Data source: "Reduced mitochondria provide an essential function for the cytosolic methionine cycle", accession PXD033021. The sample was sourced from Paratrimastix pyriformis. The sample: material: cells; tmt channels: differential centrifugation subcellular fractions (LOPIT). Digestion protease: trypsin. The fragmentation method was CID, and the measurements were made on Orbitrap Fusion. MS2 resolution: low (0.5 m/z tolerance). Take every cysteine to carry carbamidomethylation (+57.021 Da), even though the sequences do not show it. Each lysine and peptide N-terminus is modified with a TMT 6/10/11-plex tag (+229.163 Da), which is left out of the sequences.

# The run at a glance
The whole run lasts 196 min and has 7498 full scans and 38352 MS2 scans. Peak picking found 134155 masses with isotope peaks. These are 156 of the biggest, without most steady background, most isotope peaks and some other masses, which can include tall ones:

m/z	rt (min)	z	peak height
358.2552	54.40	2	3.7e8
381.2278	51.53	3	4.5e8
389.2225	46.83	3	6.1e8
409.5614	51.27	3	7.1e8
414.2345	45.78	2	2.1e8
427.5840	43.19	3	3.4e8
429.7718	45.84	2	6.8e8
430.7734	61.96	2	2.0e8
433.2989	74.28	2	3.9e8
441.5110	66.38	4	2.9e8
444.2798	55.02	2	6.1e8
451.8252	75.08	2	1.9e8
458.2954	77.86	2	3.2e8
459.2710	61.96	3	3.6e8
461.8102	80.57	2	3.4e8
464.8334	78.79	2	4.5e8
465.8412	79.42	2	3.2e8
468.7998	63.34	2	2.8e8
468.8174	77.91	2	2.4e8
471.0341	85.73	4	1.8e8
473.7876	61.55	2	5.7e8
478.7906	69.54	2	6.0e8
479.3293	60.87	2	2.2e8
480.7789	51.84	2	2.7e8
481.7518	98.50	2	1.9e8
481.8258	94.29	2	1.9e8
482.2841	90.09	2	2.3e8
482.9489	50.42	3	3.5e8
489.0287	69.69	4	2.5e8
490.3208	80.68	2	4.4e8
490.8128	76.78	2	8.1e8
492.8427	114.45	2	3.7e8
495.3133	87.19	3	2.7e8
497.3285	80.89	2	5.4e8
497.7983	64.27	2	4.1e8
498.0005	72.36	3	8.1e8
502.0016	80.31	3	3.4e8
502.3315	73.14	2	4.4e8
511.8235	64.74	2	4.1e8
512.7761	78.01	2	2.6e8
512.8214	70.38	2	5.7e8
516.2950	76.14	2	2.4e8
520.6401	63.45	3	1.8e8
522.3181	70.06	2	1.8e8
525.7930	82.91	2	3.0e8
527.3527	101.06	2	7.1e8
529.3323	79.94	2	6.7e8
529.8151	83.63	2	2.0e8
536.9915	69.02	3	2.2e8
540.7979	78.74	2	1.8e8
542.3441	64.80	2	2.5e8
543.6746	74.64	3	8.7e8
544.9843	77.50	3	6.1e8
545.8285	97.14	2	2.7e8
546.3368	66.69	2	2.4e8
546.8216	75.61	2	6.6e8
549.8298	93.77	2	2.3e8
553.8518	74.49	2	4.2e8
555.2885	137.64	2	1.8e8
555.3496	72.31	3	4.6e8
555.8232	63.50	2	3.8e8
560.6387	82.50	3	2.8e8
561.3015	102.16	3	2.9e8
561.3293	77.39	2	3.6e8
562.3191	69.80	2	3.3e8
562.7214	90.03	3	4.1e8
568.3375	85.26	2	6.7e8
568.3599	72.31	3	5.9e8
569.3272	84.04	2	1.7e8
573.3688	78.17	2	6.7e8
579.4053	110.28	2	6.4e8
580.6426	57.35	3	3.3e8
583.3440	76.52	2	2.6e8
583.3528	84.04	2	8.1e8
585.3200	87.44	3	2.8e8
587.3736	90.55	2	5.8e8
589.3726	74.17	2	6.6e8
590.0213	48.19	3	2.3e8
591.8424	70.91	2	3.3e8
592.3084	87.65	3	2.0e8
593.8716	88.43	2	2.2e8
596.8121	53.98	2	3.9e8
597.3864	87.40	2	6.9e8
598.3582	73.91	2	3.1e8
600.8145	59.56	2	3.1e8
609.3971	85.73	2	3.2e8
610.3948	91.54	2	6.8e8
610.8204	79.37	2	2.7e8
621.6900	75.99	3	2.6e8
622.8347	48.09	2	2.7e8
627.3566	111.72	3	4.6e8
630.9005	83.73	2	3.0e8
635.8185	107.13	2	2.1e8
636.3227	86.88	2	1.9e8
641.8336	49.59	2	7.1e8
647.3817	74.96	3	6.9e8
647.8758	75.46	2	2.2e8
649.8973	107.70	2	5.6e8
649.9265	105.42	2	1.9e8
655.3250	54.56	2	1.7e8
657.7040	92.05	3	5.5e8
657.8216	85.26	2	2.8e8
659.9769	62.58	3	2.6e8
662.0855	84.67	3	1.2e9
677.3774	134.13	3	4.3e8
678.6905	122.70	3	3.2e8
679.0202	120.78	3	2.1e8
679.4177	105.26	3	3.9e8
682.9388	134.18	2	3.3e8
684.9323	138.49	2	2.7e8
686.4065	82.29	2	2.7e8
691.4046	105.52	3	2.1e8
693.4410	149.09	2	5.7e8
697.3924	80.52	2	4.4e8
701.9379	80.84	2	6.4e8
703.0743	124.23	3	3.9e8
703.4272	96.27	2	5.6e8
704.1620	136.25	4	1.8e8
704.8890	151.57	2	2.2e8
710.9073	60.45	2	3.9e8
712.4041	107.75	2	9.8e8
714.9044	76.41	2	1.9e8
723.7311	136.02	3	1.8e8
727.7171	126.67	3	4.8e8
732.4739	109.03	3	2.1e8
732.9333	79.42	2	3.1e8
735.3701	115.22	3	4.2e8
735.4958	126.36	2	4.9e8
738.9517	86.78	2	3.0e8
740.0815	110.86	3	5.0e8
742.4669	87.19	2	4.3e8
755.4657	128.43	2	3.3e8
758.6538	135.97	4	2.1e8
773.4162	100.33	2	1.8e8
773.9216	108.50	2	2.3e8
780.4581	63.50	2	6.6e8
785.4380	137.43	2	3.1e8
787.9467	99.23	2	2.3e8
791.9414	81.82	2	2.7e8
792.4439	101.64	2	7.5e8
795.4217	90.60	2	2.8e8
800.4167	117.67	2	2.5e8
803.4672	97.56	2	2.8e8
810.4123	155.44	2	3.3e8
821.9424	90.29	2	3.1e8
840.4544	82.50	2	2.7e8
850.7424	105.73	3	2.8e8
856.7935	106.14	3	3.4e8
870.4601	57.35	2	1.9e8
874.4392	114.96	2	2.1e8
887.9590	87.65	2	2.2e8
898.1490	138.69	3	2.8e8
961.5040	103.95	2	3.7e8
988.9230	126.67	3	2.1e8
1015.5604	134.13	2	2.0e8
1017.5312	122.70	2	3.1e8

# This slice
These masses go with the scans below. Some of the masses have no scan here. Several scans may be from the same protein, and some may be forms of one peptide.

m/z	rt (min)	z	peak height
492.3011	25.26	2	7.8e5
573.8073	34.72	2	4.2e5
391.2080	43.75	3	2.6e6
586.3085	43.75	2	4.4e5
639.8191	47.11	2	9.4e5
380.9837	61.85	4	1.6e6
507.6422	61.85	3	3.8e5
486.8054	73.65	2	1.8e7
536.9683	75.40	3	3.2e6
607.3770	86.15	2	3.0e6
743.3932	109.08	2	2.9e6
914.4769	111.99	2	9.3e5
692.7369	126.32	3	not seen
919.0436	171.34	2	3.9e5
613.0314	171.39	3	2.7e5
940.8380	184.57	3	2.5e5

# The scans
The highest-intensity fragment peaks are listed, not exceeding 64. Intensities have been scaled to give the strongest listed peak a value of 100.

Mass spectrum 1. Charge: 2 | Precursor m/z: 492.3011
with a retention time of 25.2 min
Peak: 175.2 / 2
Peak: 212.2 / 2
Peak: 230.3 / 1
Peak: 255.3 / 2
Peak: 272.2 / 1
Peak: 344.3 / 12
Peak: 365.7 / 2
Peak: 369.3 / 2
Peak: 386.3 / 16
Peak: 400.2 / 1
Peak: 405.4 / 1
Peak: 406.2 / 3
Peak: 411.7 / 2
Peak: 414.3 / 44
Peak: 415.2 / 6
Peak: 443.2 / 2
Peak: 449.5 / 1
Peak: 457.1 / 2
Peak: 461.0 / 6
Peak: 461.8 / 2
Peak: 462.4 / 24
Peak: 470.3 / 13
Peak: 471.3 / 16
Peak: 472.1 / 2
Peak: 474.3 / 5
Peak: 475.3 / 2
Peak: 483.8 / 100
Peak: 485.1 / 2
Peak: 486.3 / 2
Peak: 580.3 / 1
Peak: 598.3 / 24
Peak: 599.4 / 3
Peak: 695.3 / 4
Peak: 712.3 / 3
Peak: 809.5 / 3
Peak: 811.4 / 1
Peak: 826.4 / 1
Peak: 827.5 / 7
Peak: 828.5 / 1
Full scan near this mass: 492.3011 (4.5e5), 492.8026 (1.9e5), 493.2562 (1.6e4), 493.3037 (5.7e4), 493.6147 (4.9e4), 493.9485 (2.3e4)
Peak labels: 598.3 [y6]; 386.3 [b1]; 712.3 [b5]; 809.5 [b6]; 255.3 [y2-17]; 695.3 [b5-17]; 483.8 [precursor-18^2]; 599.4 [y6 iso1]
Suggested sequence: RPTGAPR (confidence 65%)

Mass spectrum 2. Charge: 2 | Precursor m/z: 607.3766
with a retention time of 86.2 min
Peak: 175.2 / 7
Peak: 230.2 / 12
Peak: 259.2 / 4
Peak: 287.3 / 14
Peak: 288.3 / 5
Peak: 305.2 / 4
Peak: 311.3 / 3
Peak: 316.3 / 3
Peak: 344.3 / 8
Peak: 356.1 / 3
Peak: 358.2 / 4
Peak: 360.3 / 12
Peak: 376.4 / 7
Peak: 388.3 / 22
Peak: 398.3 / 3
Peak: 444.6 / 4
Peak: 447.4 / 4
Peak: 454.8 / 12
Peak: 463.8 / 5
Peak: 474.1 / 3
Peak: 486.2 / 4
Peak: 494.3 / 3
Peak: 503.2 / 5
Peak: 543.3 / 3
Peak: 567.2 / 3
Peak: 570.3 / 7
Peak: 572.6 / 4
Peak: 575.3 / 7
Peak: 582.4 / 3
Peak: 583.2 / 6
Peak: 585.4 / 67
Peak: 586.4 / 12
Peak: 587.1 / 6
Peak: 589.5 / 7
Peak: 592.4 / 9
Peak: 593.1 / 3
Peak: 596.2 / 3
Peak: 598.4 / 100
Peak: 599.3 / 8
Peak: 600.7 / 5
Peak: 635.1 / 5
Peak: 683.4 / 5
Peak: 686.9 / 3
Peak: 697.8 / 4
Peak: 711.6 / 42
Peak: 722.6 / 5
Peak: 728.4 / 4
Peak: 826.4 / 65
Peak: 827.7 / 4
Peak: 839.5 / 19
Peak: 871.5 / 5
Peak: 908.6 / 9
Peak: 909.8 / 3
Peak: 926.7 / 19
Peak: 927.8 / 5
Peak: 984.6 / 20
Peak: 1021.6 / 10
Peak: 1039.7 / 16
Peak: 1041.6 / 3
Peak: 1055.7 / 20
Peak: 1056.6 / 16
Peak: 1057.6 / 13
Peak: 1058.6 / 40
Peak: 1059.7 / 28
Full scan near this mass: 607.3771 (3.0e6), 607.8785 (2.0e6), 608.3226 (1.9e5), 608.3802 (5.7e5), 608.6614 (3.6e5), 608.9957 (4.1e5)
Peak labels: 175.2 [y1]; 503.2 [y4]; 826.4 [y7]; 287.3 [b1]; 388.3 [b2]; 711.6 [b5]; 839.5 [b6]; 926.7 [b7]; 1039.7 [b8]; 358.2 [y3-17]; 908.6 [b7-18]; 1021.6 [b8-18]; 259.2 [a1]; 360.3 [a2]; 909.8 [b7-18 iso1]; 927.8 [b7 iso1]
Suggested sequence: GTPLLQSIR (confidence 95%)

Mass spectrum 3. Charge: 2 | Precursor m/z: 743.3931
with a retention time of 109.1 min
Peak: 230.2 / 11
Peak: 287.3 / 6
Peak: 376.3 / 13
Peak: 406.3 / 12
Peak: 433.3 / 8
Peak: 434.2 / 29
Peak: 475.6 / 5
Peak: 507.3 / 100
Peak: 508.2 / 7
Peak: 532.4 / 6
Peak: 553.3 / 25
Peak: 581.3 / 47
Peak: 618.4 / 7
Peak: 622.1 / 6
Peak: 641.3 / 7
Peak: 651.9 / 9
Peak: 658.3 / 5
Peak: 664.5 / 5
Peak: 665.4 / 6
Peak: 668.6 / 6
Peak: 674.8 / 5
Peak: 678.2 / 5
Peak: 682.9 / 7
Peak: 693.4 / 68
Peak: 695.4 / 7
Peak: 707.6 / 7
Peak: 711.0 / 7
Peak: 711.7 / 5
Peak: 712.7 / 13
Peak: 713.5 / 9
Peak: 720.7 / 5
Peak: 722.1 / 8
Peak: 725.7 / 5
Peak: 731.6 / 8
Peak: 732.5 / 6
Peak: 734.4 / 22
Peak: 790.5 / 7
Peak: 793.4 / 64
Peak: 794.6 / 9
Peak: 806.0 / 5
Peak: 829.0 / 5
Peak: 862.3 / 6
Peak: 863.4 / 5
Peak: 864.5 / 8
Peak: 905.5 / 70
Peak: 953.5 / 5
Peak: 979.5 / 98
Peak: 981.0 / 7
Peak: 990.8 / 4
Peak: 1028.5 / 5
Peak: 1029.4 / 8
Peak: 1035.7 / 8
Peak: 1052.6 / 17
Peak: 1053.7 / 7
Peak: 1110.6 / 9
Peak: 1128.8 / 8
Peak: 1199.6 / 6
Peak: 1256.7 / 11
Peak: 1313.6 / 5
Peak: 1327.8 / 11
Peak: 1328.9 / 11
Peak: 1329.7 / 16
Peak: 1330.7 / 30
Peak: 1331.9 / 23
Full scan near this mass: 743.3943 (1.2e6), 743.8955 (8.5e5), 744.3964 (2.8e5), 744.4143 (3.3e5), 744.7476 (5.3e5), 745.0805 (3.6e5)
Peak labels: 376.3 [y1]; 507.3 [y2]; 693.4 [y4]; 905.5 [y6]; 1052.6 [y7]; 1199.6 [y8]; 287.3 [b1]; 434.2 [b2]; 581.3 [b3]; 793.4 [b5]; 864.5 [b6]; 979.5 [b7]; 1110.6 [b8]; 790.5 [y5-18]; 406.3 [a2]; 553.3 [a3]; 734.4 [precursor-18^2]; 508.2 [y2 iso1]; 1053.7 [y7 iso1]
Suggested sequence: GFFPDADMK (confidence 99%)

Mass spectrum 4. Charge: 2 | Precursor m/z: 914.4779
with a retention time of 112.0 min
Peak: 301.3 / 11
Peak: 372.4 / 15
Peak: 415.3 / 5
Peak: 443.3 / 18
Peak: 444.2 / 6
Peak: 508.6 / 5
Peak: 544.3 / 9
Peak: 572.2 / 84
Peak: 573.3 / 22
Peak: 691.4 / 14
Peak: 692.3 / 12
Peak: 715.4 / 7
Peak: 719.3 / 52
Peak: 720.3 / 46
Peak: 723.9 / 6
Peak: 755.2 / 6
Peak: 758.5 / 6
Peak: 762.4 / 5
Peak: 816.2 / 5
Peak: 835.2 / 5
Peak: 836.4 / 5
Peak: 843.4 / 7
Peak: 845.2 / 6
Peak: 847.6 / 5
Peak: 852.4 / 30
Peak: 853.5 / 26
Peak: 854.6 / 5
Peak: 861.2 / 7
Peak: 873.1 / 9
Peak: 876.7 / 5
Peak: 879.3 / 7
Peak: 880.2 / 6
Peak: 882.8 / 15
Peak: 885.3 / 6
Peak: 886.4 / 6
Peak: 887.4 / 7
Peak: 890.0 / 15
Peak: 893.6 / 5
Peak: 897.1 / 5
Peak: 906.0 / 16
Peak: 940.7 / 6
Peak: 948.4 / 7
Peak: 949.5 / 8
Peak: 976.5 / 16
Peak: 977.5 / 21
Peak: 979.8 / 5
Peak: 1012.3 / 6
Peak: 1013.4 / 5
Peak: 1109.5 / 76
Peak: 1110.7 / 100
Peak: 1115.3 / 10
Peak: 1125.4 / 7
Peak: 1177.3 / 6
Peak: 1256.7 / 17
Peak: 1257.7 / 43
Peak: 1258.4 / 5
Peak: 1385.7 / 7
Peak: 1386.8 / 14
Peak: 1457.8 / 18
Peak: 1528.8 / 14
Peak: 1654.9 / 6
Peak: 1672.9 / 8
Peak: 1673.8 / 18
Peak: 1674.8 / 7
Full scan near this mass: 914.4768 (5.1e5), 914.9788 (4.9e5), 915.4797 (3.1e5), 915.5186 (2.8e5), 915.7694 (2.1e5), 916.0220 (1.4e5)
Peak labels: 852.4 [y8]; 1109.5 [y10]; 1256.7 [y11]; 1385.7 [y12]; 301.3 [b1]; 372.4 [b2]; 443.3 [b3]; 572.2 [b4]; 719.3 [b5]; 976.5 [b7]; 415.3 [a3]; 691.4 [a5]; 544.3 [a4 or y5-17]; 444.2 [b3 iso1]; 573.3 [b4 iso1]
Suggested sequence: AAAEFPCPPPALMAR (confidence 99%)

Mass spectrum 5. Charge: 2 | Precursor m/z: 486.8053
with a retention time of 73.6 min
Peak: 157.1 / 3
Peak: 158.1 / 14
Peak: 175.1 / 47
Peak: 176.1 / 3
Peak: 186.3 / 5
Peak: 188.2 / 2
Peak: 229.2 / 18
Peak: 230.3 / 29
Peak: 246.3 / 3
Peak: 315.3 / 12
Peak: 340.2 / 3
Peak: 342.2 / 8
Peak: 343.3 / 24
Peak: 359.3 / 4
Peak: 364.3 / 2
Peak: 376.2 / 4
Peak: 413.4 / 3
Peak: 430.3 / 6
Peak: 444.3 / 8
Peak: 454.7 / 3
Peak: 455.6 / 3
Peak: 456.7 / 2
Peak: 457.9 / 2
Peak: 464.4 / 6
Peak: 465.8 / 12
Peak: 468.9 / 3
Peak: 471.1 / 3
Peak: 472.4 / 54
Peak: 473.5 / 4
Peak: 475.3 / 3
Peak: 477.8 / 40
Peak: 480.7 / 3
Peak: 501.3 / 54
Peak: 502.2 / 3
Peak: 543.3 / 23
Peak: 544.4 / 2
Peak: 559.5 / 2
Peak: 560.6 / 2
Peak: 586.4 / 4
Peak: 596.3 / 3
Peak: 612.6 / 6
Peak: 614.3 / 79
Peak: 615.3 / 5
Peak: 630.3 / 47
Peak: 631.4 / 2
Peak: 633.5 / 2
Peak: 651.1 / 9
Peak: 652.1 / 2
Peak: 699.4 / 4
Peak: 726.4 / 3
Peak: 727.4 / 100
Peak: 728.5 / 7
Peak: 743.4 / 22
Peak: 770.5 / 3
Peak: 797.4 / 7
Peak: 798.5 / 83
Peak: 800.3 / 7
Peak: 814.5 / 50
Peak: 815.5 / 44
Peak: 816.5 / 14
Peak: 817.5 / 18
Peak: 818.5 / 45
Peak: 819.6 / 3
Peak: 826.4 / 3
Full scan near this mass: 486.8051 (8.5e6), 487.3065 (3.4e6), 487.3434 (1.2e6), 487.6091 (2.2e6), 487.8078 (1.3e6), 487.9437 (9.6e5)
Peak labels: 175.1 [y1]; 246.3 [y2]; 359.3 [y3]; 430.3 [y4]; 501.3 [y5]; 630.3 [y6]; 343.3 [b1]; 472.4 [b2]; 543.3 [b3]; 614.3 [b4]; 727.4 [b5]; 798.5 [b6]; 157.1 [y1-18]; 158.1 [y1-17]; 229.2 [y2-17]; 342.2 [y3-17]; 596.3 [b4-18]; 315.3 [a1]; 444.3 [a2]; 477.8 [precursor-18^2]; 473.5 [b2 iso1]; 502.2 [y5 iso1]; 544.4 [b3 iso1]; 615.3 [b4 iso1]; 631.4 [y6 iso1]; 728.5 [b5 iso1]
Suggested sequence: LEAALAR (confidence 45%); or IEAALAR (confidence 45%)
The I/L forms fit the peaks equally well.

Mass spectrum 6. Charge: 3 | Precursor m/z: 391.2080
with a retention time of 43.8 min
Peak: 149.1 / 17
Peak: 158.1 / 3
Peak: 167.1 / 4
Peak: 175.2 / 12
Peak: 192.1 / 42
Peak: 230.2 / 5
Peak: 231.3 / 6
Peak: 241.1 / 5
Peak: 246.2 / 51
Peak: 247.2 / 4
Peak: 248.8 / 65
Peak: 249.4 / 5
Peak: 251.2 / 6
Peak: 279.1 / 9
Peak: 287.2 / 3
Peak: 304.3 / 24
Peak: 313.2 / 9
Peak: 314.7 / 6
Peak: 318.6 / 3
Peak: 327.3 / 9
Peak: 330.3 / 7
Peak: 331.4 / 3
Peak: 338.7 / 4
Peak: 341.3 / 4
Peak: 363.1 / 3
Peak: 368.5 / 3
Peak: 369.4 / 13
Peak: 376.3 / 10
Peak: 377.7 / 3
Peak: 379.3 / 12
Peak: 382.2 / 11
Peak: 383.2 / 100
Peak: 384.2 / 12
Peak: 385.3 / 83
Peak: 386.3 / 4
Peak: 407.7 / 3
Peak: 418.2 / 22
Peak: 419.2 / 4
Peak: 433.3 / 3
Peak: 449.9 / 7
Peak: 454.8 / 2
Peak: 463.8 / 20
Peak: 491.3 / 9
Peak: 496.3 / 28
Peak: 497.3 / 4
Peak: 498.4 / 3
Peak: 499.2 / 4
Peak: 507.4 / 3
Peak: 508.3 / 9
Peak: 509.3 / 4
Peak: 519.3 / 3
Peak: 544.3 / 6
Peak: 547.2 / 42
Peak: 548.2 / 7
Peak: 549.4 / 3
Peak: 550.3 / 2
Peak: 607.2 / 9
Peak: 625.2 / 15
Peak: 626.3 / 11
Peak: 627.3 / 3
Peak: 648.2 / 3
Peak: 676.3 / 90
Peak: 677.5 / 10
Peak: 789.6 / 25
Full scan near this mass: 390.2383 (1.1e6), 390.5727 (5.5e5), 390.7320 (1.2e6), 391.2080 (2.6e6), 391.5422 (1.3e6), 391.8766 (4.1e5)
Peak labels: 175.2 [y1]; 246.2 [y2]; 383.2 [y3]; 192.1 [y3^2]; 496.3 [y4]; 248.8 [y4^2]; 625.2 [y5]; 313.2 [y5^2]; 377.7 [y6^2]; 287.2 [b1]; 418.2 [b2]; 547.2 [b3]; 676.3 [b4]; 789.6 [b5]; 463.8 [b6^2]; 304.3 [y5-18^2]; 519.3 [a3]; 385.3 [precursor-18^3]; 384.2 [y3 iso1]; 419.2 [b2 iso1]; 497.3 [y4 iso1]; 548.2 [b3 iso1]
Suggested sequence: GMEELHAR (confidence 99%)

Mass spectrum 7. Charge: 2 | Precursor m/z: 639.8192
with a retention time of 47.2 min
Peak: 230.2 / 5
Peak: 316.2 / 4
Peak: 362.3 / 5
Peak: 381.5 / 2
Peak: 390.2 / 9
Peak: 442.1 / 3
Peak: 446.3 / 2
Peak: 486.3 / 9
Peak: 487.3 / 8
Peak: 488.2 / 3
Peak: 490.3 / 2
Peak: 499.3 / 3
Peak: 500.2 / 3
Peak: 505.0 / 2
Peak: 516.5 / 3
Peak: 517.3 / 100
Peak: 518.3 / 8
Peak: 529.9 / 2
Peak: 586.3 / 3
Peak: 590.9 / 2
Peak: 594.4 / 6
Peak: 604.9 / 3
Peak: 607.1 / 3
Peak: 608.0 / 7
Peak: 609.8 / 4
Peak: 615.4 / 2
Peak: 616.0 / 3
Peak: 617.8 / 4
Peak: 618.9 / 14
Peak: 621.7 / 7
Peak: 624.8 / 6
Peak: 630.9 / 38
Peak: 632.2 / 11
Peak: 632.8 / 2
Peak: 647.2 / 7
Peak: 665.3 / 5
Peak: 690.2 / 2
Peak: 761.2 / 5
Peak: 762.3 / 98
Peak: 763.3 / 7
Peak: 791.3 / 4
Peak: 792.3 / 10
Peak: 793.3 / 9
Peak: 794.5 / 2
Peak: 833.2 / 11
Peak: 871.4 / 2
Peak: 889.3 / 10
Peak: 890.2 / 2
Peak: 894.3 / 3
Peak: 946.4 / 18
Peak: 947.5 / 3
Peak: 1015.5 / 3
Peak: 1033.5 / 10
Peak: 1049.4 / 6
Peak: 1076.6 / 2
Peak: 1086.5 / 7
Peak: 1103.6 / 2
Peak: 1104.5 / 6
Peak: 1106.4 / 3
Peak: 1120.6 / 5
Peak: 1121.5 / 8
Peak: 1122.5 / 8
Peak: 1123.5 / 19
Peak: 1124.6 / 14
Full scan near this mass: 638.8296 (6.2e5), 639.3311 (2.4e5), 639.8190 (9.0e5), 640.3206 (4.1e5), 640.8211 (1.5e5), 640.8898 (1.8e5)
Peak labels: 446.3 [y4]; 517.3 [y5]; 632.2 [y6]; 761.2 [y7]; 889.3 [y8]; 390.2 [b1]; 647.2 [b3]; 762.3 [b4]; 833.2 [b5]; 946.4 [b6]; 1033.5 [b7]; 1104.5 [b8]; 316.2 [y3-17]; 499.3 [y5-18]; 871.4 [y8-18]; 1015.5 [b7-18]; 1086.5 [b8-18]; 362.3 [a1]; 490.3 [a2]; 630.9 [precursor-18^2]; 763.3 [b4 iso1]; 890.2 [y8 iso1]; 947.5 [b6 iso1]
Suggested sequence: CQEDALSAR (confidence 99%)

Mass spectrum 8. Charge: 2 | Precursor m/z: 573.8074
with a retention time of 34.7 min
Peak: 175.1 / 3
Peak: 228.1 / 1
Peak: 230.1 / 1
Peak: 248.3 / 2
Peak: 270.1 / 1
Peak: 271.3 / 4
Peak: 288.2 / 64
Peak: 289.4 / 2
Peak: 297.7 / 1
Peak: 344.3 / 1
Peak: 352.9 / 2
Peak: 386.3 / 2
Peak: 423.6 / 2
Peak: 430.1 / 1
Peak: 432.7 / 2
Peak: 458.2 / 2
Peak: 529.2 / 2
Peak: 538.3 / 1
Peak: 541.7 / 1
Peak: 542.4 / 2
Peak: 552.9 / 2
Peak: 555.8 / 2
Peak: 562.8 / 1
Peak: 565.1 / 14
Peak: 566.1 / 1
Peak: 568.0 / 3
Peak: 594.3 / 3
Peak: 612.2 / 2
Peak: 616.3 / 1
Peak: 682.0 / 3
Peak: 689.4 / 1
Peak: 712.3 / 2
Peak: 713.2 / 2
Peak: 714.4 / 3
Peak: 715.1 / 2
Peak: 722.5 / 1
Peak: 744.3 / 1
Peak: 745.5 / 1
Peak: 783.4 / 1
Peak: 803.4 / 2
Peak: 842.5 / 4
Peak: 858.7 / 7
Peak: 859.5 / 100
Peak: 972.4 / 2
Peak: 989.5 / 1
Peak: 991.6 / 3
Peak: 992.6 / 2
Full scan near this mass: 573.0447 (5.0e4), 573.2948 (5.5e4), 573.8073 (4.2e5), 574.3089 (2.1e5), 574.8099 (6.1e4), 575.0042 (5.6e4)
Peak labels: 175.1 [y1]; 288.2 [y2]; 458.2 [b2]; 529.2 [b3]; 859.5 [b6]; 972.4 [b7]; 271.3 [y2-17]; 386.3 [y3-17]; 842.5 [b6-17]; 565.1 [precursor-18^2]
Suggested sequence: NNASQDLR (confidence 99%)

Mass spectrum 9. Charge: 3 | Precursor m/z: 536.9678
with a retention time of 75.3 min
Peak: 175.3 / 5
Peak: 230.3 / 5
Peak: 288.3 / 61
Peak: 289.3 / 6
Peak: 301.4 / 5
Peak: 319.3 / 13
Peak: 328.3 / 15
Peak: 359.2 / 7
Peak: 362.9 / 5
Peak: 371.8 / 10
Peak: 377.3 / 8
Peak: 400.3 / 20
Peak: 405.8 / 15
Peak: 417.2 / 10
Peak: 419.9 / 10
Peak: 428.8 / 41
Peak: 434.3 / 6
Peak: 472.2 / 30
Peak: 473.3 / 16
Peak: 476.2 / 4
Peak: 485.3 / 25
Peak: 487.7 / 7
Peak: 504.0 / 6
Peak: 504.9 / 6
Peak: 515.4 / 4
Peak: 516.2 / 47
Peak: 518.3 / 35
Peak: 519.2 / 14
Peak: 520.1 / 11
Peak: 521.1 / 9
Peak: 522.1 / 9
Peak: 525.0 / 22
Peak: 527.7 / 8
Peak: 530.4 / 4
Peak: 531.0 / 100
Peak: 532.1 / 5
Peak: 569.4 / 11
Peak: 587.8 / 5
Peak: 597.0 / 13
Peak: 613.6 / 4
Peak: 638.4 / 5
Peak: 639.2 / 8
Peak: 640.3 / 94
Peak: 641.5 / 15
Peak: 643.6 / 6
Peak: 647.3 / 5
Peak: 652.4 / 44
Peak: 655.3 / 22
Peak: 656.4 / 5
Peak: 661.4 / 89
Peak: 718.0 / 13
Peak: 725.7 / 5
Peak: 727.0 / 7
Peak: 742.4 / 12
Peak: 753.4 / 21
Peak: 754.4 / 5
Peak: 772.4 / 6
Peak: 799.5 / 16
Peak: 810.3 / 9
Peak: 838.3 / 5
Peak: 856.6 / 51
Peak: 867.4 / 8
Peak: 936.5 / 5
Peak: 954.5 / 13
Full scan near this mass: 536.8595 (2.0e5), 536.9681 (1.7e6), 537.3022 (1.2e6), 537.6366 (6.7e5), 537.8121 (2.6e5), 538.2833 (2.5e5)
Peak labels: 288.3 [y2]; 417.2 [y3]; 518.3 [y4]; 655.3 [y5]; 328.3 [y5^2]; 742.4 [y6]; 371.8 [y6^2]; 799.5 [y7]; 400.3 [y7^2]; 856.6 [y8]; 428.8 [y8^2]; 485.3 [y9^2]; 359.2 [b1]; 472.2 [b2]; 569.4 [b3]; 640.3 [b4]; 753.4 [b5]; 405.8 [b6^2]; 867.4 [b7]; 434.3 [b7^2]; 954.5 [b8]; 597.0 [b10^2]; 661.4 [b11^2]; 718.0 [b12^2]; 838.3 [y8-18]; 419.9 [y8-18^2]; 476.2 [y9-18^2]; 936.5 [b8-18]; 587.8 [b10-18^2]; 652.4 [b11-18^2]; 531.0 [precursor-18^3]; 519.2 [y4 iso1]; 641.5 [b4 iso1]; 656.4 [y5 iso1]; 754.4 [b5 iso1]
Suggested sequence: EIPALGGSHTELR (confidence 99%)

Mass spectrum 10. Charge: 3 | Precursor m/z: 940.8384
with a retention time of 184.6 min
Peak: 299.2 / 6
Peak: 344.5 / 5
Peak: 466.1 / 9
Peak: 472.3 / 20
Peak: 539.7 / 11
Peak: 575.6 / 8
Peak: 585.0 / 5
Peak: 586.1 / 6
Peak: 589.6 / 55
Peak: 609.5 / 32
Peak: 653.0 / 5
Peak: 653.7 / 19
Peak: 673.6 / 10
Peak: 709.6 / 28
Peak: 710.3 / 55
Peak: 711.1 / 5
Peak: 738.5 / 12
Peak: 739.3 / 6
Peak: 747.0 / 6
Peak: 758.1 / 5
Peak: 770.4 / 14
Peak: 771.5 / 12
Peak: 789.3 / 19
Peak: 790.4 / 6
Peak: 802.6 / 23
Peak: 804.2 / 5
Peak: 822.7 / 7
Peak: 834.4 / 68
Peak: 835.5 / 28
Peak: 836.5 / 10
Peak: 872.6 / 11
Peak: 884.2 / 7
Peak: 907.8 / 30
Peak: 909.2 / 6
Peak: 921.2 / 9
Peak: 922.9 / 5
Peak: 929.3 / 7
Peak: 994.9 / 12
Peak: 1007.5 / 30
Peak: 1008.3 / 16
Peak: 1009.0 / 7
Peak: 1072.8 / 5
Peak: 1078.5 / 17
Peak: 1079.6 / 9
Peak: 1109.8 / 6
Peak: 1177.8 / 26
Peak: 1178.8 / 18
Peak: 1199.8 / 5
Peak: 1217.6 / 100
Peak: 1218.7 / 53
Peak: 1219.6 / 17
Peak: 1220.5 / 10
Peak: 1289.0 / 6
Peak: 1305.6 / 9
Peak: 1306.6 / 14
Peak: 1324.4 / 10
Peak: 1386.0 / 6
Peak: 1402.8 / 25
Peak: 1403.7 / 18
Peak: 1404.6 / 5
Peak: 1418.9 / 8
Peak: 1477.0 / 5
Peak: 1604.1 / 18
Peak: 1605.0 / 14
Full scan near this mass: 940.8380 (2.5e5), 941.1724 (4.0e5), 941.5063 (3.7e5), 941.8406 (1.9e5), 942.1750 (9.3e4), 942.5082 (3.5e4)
Peak labels: 789.3 [y6]; 1007.5 [y8]; 1217.6 [y10]; 609.5 [y10^2]; 673.6 [y11^2]; 1402.8 [y12]; 822.7 [y14^2]; 834.4 [b5]; 1078.5 [b7]; 1177.8 [b8]; 589.6 [b8^2]; 1305.6 [b9]; 653.7 [b9^2]; 1418.9 [b10]; 710.3 [b10^2]; 738.5 [b11^2]; 1604.1 [b12]; 802.6 [b12^2]; 907.8 [b14^2]; 1109.8 [b17^2]; 1199.8 [y10-18]; 790.4 [y6 iso1]; 835.5 [b5 iso1]; 1079.6 [b7 iso1]; 1178.8 [b8 iso1]; 1218.7 [y10 iso1]; 1403.7 [y12 iso1]; 1605.0 [b12 iso1]
Suggested sequence: LQSYLPFVQLGQPISMWDELAR (confidence 90%)

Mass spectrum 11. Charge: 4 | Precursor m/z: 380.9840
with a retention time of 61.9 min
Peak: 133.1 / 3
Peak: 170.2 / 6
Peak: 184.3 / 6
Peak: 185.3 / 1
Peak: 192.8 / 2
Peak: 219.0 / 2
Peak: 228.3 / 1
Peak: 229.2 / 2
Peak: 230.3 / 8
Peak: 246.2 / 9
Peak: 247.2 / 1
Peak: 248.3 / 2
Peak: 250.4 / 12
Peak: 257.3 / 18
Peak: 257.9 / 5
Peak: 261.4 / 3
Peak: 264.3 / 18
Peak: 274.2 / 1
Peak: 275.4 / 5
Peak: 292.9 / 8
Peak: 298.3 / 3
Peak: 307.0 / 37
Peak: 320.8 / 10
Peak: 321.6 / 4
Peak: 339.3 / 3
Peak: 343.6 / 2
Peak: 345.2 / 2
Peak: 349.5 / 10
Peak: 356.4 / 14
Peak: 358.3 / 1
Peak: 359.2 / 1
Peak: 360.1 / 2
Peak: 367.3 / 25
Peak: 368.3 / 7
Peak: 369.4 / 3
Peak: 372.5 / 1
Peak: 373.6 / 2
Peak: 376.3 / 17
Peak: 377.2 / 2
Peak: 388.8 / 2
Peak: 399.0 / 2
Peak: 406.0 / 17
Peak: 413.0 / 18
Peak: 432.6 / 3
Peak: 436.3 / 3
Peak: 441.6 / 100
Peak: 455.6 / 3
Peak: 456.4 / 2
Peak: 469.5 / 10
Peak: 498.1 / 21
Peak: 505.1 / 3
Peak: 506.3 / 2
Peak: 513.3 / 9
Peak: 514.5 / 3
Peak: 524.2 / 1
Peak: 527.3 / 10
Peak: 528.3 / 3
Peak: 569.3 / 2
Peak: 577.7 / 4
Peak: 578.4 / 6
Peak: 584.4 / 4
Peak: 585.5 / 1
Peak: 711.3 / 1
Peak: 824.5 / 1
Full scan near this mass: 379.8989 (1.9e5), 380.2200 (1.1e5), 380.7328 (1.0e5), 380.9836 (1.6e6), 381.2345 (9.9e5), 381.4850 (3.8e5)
Peak labels: 376.3 [y1]; 513.3 [y2]; 257.3 [y2^2]; 584.4 [y3]; 292.9 [y3^2]; 349.5 [y4^2]; 406.0 [y5^2]; 441.6 [y6^2]; 498.1 [y7^2]; 367.3 [b1]; 184.3 [b1^2]; 527.3 [b2]; 264.3 [b2^2]; 320.8 [b3^2]; 356.4 [b4^2]; 413.0 [b5^2]; 469.5 [b6^2]; 339.3 [a1]; 368.3 [b1 iso1]; 377.2 [y1 iso1]; 514.5 [y2 iso1]; 528.3 [b2 iso1]; 585.5 [y3 iso1]
Suggested sequence: HCIALLAHK (confidence 99%)

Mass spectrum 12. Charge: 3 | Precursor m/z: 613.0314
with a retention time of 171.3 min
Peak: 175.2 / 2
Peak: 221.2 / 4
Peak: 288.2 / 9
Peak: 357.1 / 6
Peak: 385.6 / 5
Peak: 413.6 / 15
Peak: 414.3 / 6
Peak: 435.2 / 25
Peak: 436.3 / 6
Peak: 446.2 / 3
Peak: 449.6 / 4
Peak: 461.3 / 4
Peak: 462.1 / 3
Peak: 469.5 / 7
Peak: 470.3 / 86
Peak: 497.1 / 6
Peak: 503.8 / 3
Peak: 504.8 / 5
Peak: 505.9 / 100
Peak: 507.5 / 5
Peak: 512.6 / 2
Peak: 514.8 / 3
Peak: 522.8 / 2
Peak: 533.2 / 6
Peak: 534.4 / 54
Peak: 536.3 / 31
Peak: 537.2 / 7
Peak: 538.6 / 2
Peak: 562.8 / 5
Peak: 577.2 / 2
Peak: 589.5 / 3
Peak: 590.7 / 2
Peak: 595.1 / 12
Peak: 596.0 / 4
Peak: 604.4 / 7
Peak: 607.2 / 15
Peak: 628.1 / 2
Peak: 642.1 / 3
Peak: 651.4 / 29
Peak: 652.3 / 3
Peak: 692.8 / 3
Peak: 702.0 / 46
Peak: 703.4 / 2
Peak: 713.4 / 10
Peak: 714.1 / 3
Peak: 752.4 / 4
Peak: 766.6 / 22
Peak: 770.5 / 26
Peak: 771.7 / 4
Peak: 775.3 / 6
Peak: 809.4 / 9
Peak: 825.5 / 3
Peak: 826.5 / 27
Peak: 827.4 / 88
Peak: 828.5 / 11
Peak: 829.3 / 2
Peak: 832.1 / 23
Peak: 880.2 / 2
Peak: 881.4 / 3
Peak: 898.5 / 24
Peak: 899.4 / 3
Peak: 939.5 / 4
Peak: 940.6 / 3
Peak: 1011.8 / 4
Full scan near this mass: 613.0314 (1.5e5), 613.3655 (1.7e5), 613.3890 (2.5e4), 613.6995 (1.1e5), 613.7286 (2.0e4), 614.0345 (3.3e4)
Peak labels: 175.2 [y1]; 288.2 [y2]; 435.2 [y3]; 536.3 [y4]; 770.5 [y6]; 827.4 [y7]; 414.3 [y7^2]; 898.5 [y8]; 449.6 [y8^2]; 562.8 [y10^2]; 713.4 [b5]; 826.5 [b6]; 939.5 [b7]; 470.3 [b7^2]; 505.9 [b8^2]; 534.4 [b9^2]; 651.4 [b11^2]; 702.0 [b12^2]; 832.1 [b14^2]; 752.4 [y6-18]; 809.4 [y7-18]; 881.4 [y8-17]; 766.6 [b13-18^2]; 436.3 [y3 iso1]; 537.2 [y4 iso1]; 771.7 [y6 iso1]; 828.5 [y7 iso1]; 899.4 [y8 iso1]; 940.6 [b7 iso1]
Suggested sequence: LLEGALLAGYATFLR (confidence 99%)

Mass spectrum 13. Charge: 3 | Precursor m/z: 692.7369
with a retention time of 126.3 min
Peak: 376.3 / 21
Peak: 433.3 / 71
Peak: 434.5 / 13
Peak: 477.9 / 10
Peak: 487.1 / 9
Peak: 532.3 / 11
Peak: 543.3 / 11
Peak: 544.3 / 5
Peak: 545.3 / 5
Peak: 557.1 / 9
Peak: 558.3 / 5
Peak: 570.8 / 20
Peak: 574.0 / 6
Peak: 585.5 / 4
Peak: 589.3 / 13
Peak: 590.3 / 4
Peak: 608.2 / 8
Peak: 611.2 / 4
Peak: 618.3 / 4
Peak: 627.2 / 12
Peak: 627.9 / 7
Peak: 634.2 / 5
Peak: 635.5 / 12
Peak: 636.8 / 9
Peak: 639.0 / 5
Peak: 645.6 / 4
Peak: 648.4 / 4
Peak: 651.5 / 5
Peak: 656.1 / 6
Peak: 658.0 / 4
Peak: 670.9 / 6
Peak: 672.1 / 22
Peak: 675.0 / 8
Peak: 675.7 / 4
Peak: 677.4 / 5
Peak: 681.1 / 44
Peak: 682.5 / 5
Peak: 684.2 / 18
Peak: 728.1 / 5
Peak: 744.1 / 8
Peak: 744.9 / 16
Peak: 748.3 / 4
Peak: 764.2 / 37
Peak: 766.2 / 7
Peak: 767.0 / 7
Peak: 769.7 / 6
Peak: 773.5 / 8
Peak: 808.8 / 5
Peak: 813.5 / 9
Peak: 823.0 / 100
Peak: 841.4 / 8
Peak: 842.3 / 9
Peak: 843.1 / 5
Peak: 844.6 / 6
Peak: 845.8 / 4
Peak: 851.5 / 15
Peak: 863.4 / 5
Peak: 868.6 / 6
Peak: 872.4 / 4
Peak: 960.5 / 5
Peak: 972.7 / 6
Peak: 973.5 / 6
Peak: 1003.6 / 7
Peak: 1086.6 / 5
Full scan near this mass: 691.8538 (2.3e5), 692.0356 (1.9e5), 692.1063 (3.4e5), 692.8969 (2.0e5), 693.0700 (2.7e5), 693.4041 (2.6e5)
Peak labels: 376.3 [y1]; 433.3 [y2]; 532.3 [y3]; 589.3 [y4]; 972.7 [b8]; 487.1 [b8^2]; 543.3 [b9^2]; 636.8 [b11^2]; 744.9 [b13^2]; 844.6 [y7-18]; 477.9 [b8-18^2]; 764.2 [b14-18^2]; 813.5 [b15-18^2]; 434.5 [y2 iso1]; 590.3 [y4 iso1]; 845.8 [y7-18 iso1]
Suggested sequence: ALSGVTTIIEGDTGVGK (confidence 90%)

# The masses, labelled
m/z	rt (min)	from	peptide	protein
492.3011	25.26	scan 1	RPTGAPR (uncertain)	-
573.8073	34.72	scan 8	NNASQDLR	E3 ubiquitin-protein ligase (A0ABQ8UGX6)
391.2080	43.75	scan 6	GMEELHAR	E3 ubiquitin-protein ligase (A0ABQ8UGX6)
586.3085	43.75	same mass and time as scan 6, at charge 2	GMEELHAR	E3 ubiquitin-protein ligase (A0ABQ8UGX6)
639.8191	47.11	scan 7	CQEDALSAR	E3 ubiquitin-protein ligase (A0ABQ8UGX6)
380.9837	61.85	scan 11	HCIALLAHK	E3 ubiquitin-protein ligase (A0ABQ8UGX6)
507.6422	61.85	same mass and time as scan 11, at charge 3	HCIALLAHK	E3 ubiquitin-protein ligase (A0ABQ8UGX6)
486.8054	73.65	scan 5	LEAALAR (I or L uncertain)	E3 ubiquitin-protein ligase (A0ABQ8UGX6)
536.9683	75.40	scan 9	EIPALGGSHTELR	E3 ubiquitin-protein ligase (A0ABQ8UGX6)
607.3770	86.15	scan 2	GTPLLQSIR	E3 ubiquitin-protein ligase (A0ABQ8UGX6)
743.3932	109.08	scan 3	GFFPDADMK	E3 ubiquitin-protein ligase (A0ABQ8UGX6)
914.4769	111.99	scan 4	AAAEFPCPPPALMAR	E3 ubiquitin-protein ligase (A0ABQ8UGX6)
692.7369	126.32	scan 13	ALSGVTTIIEGDTGVGK	E3 ubiquitin-protein ligase (A0ABQ8UGX6)
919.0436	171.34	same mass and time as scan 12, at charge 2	LLEGALLAGYATFLR	E3 ubiquitin-protein ligase (A0ABQ8UGX6)
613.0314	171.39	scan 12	LLEGALLAGYATFLR	E3 ubiquitin-protein ligase (A0ABQ8UGX6)
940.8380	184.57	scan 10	LQSYLPFVQLGQPISMWDELAR	E3 ubiquitin-protein ligase (A0ABQ8UGX6)

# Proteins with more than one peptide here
- Scans 2, 3, 4, 5, 6, 7, 8, 9, 10, 11, 12 and 13: 12 peptides of E3 ubiquitin-protein ligase (PAPYR_5673, A0ABQ8UGX6). These scans cover residues 65-72, 109-145, 311-318, 351-365, 873-881, 917-925, 1335-1341, 1809-1821, 1831-1839, 1992-2008 and 2146-2154 of its 5991 residues.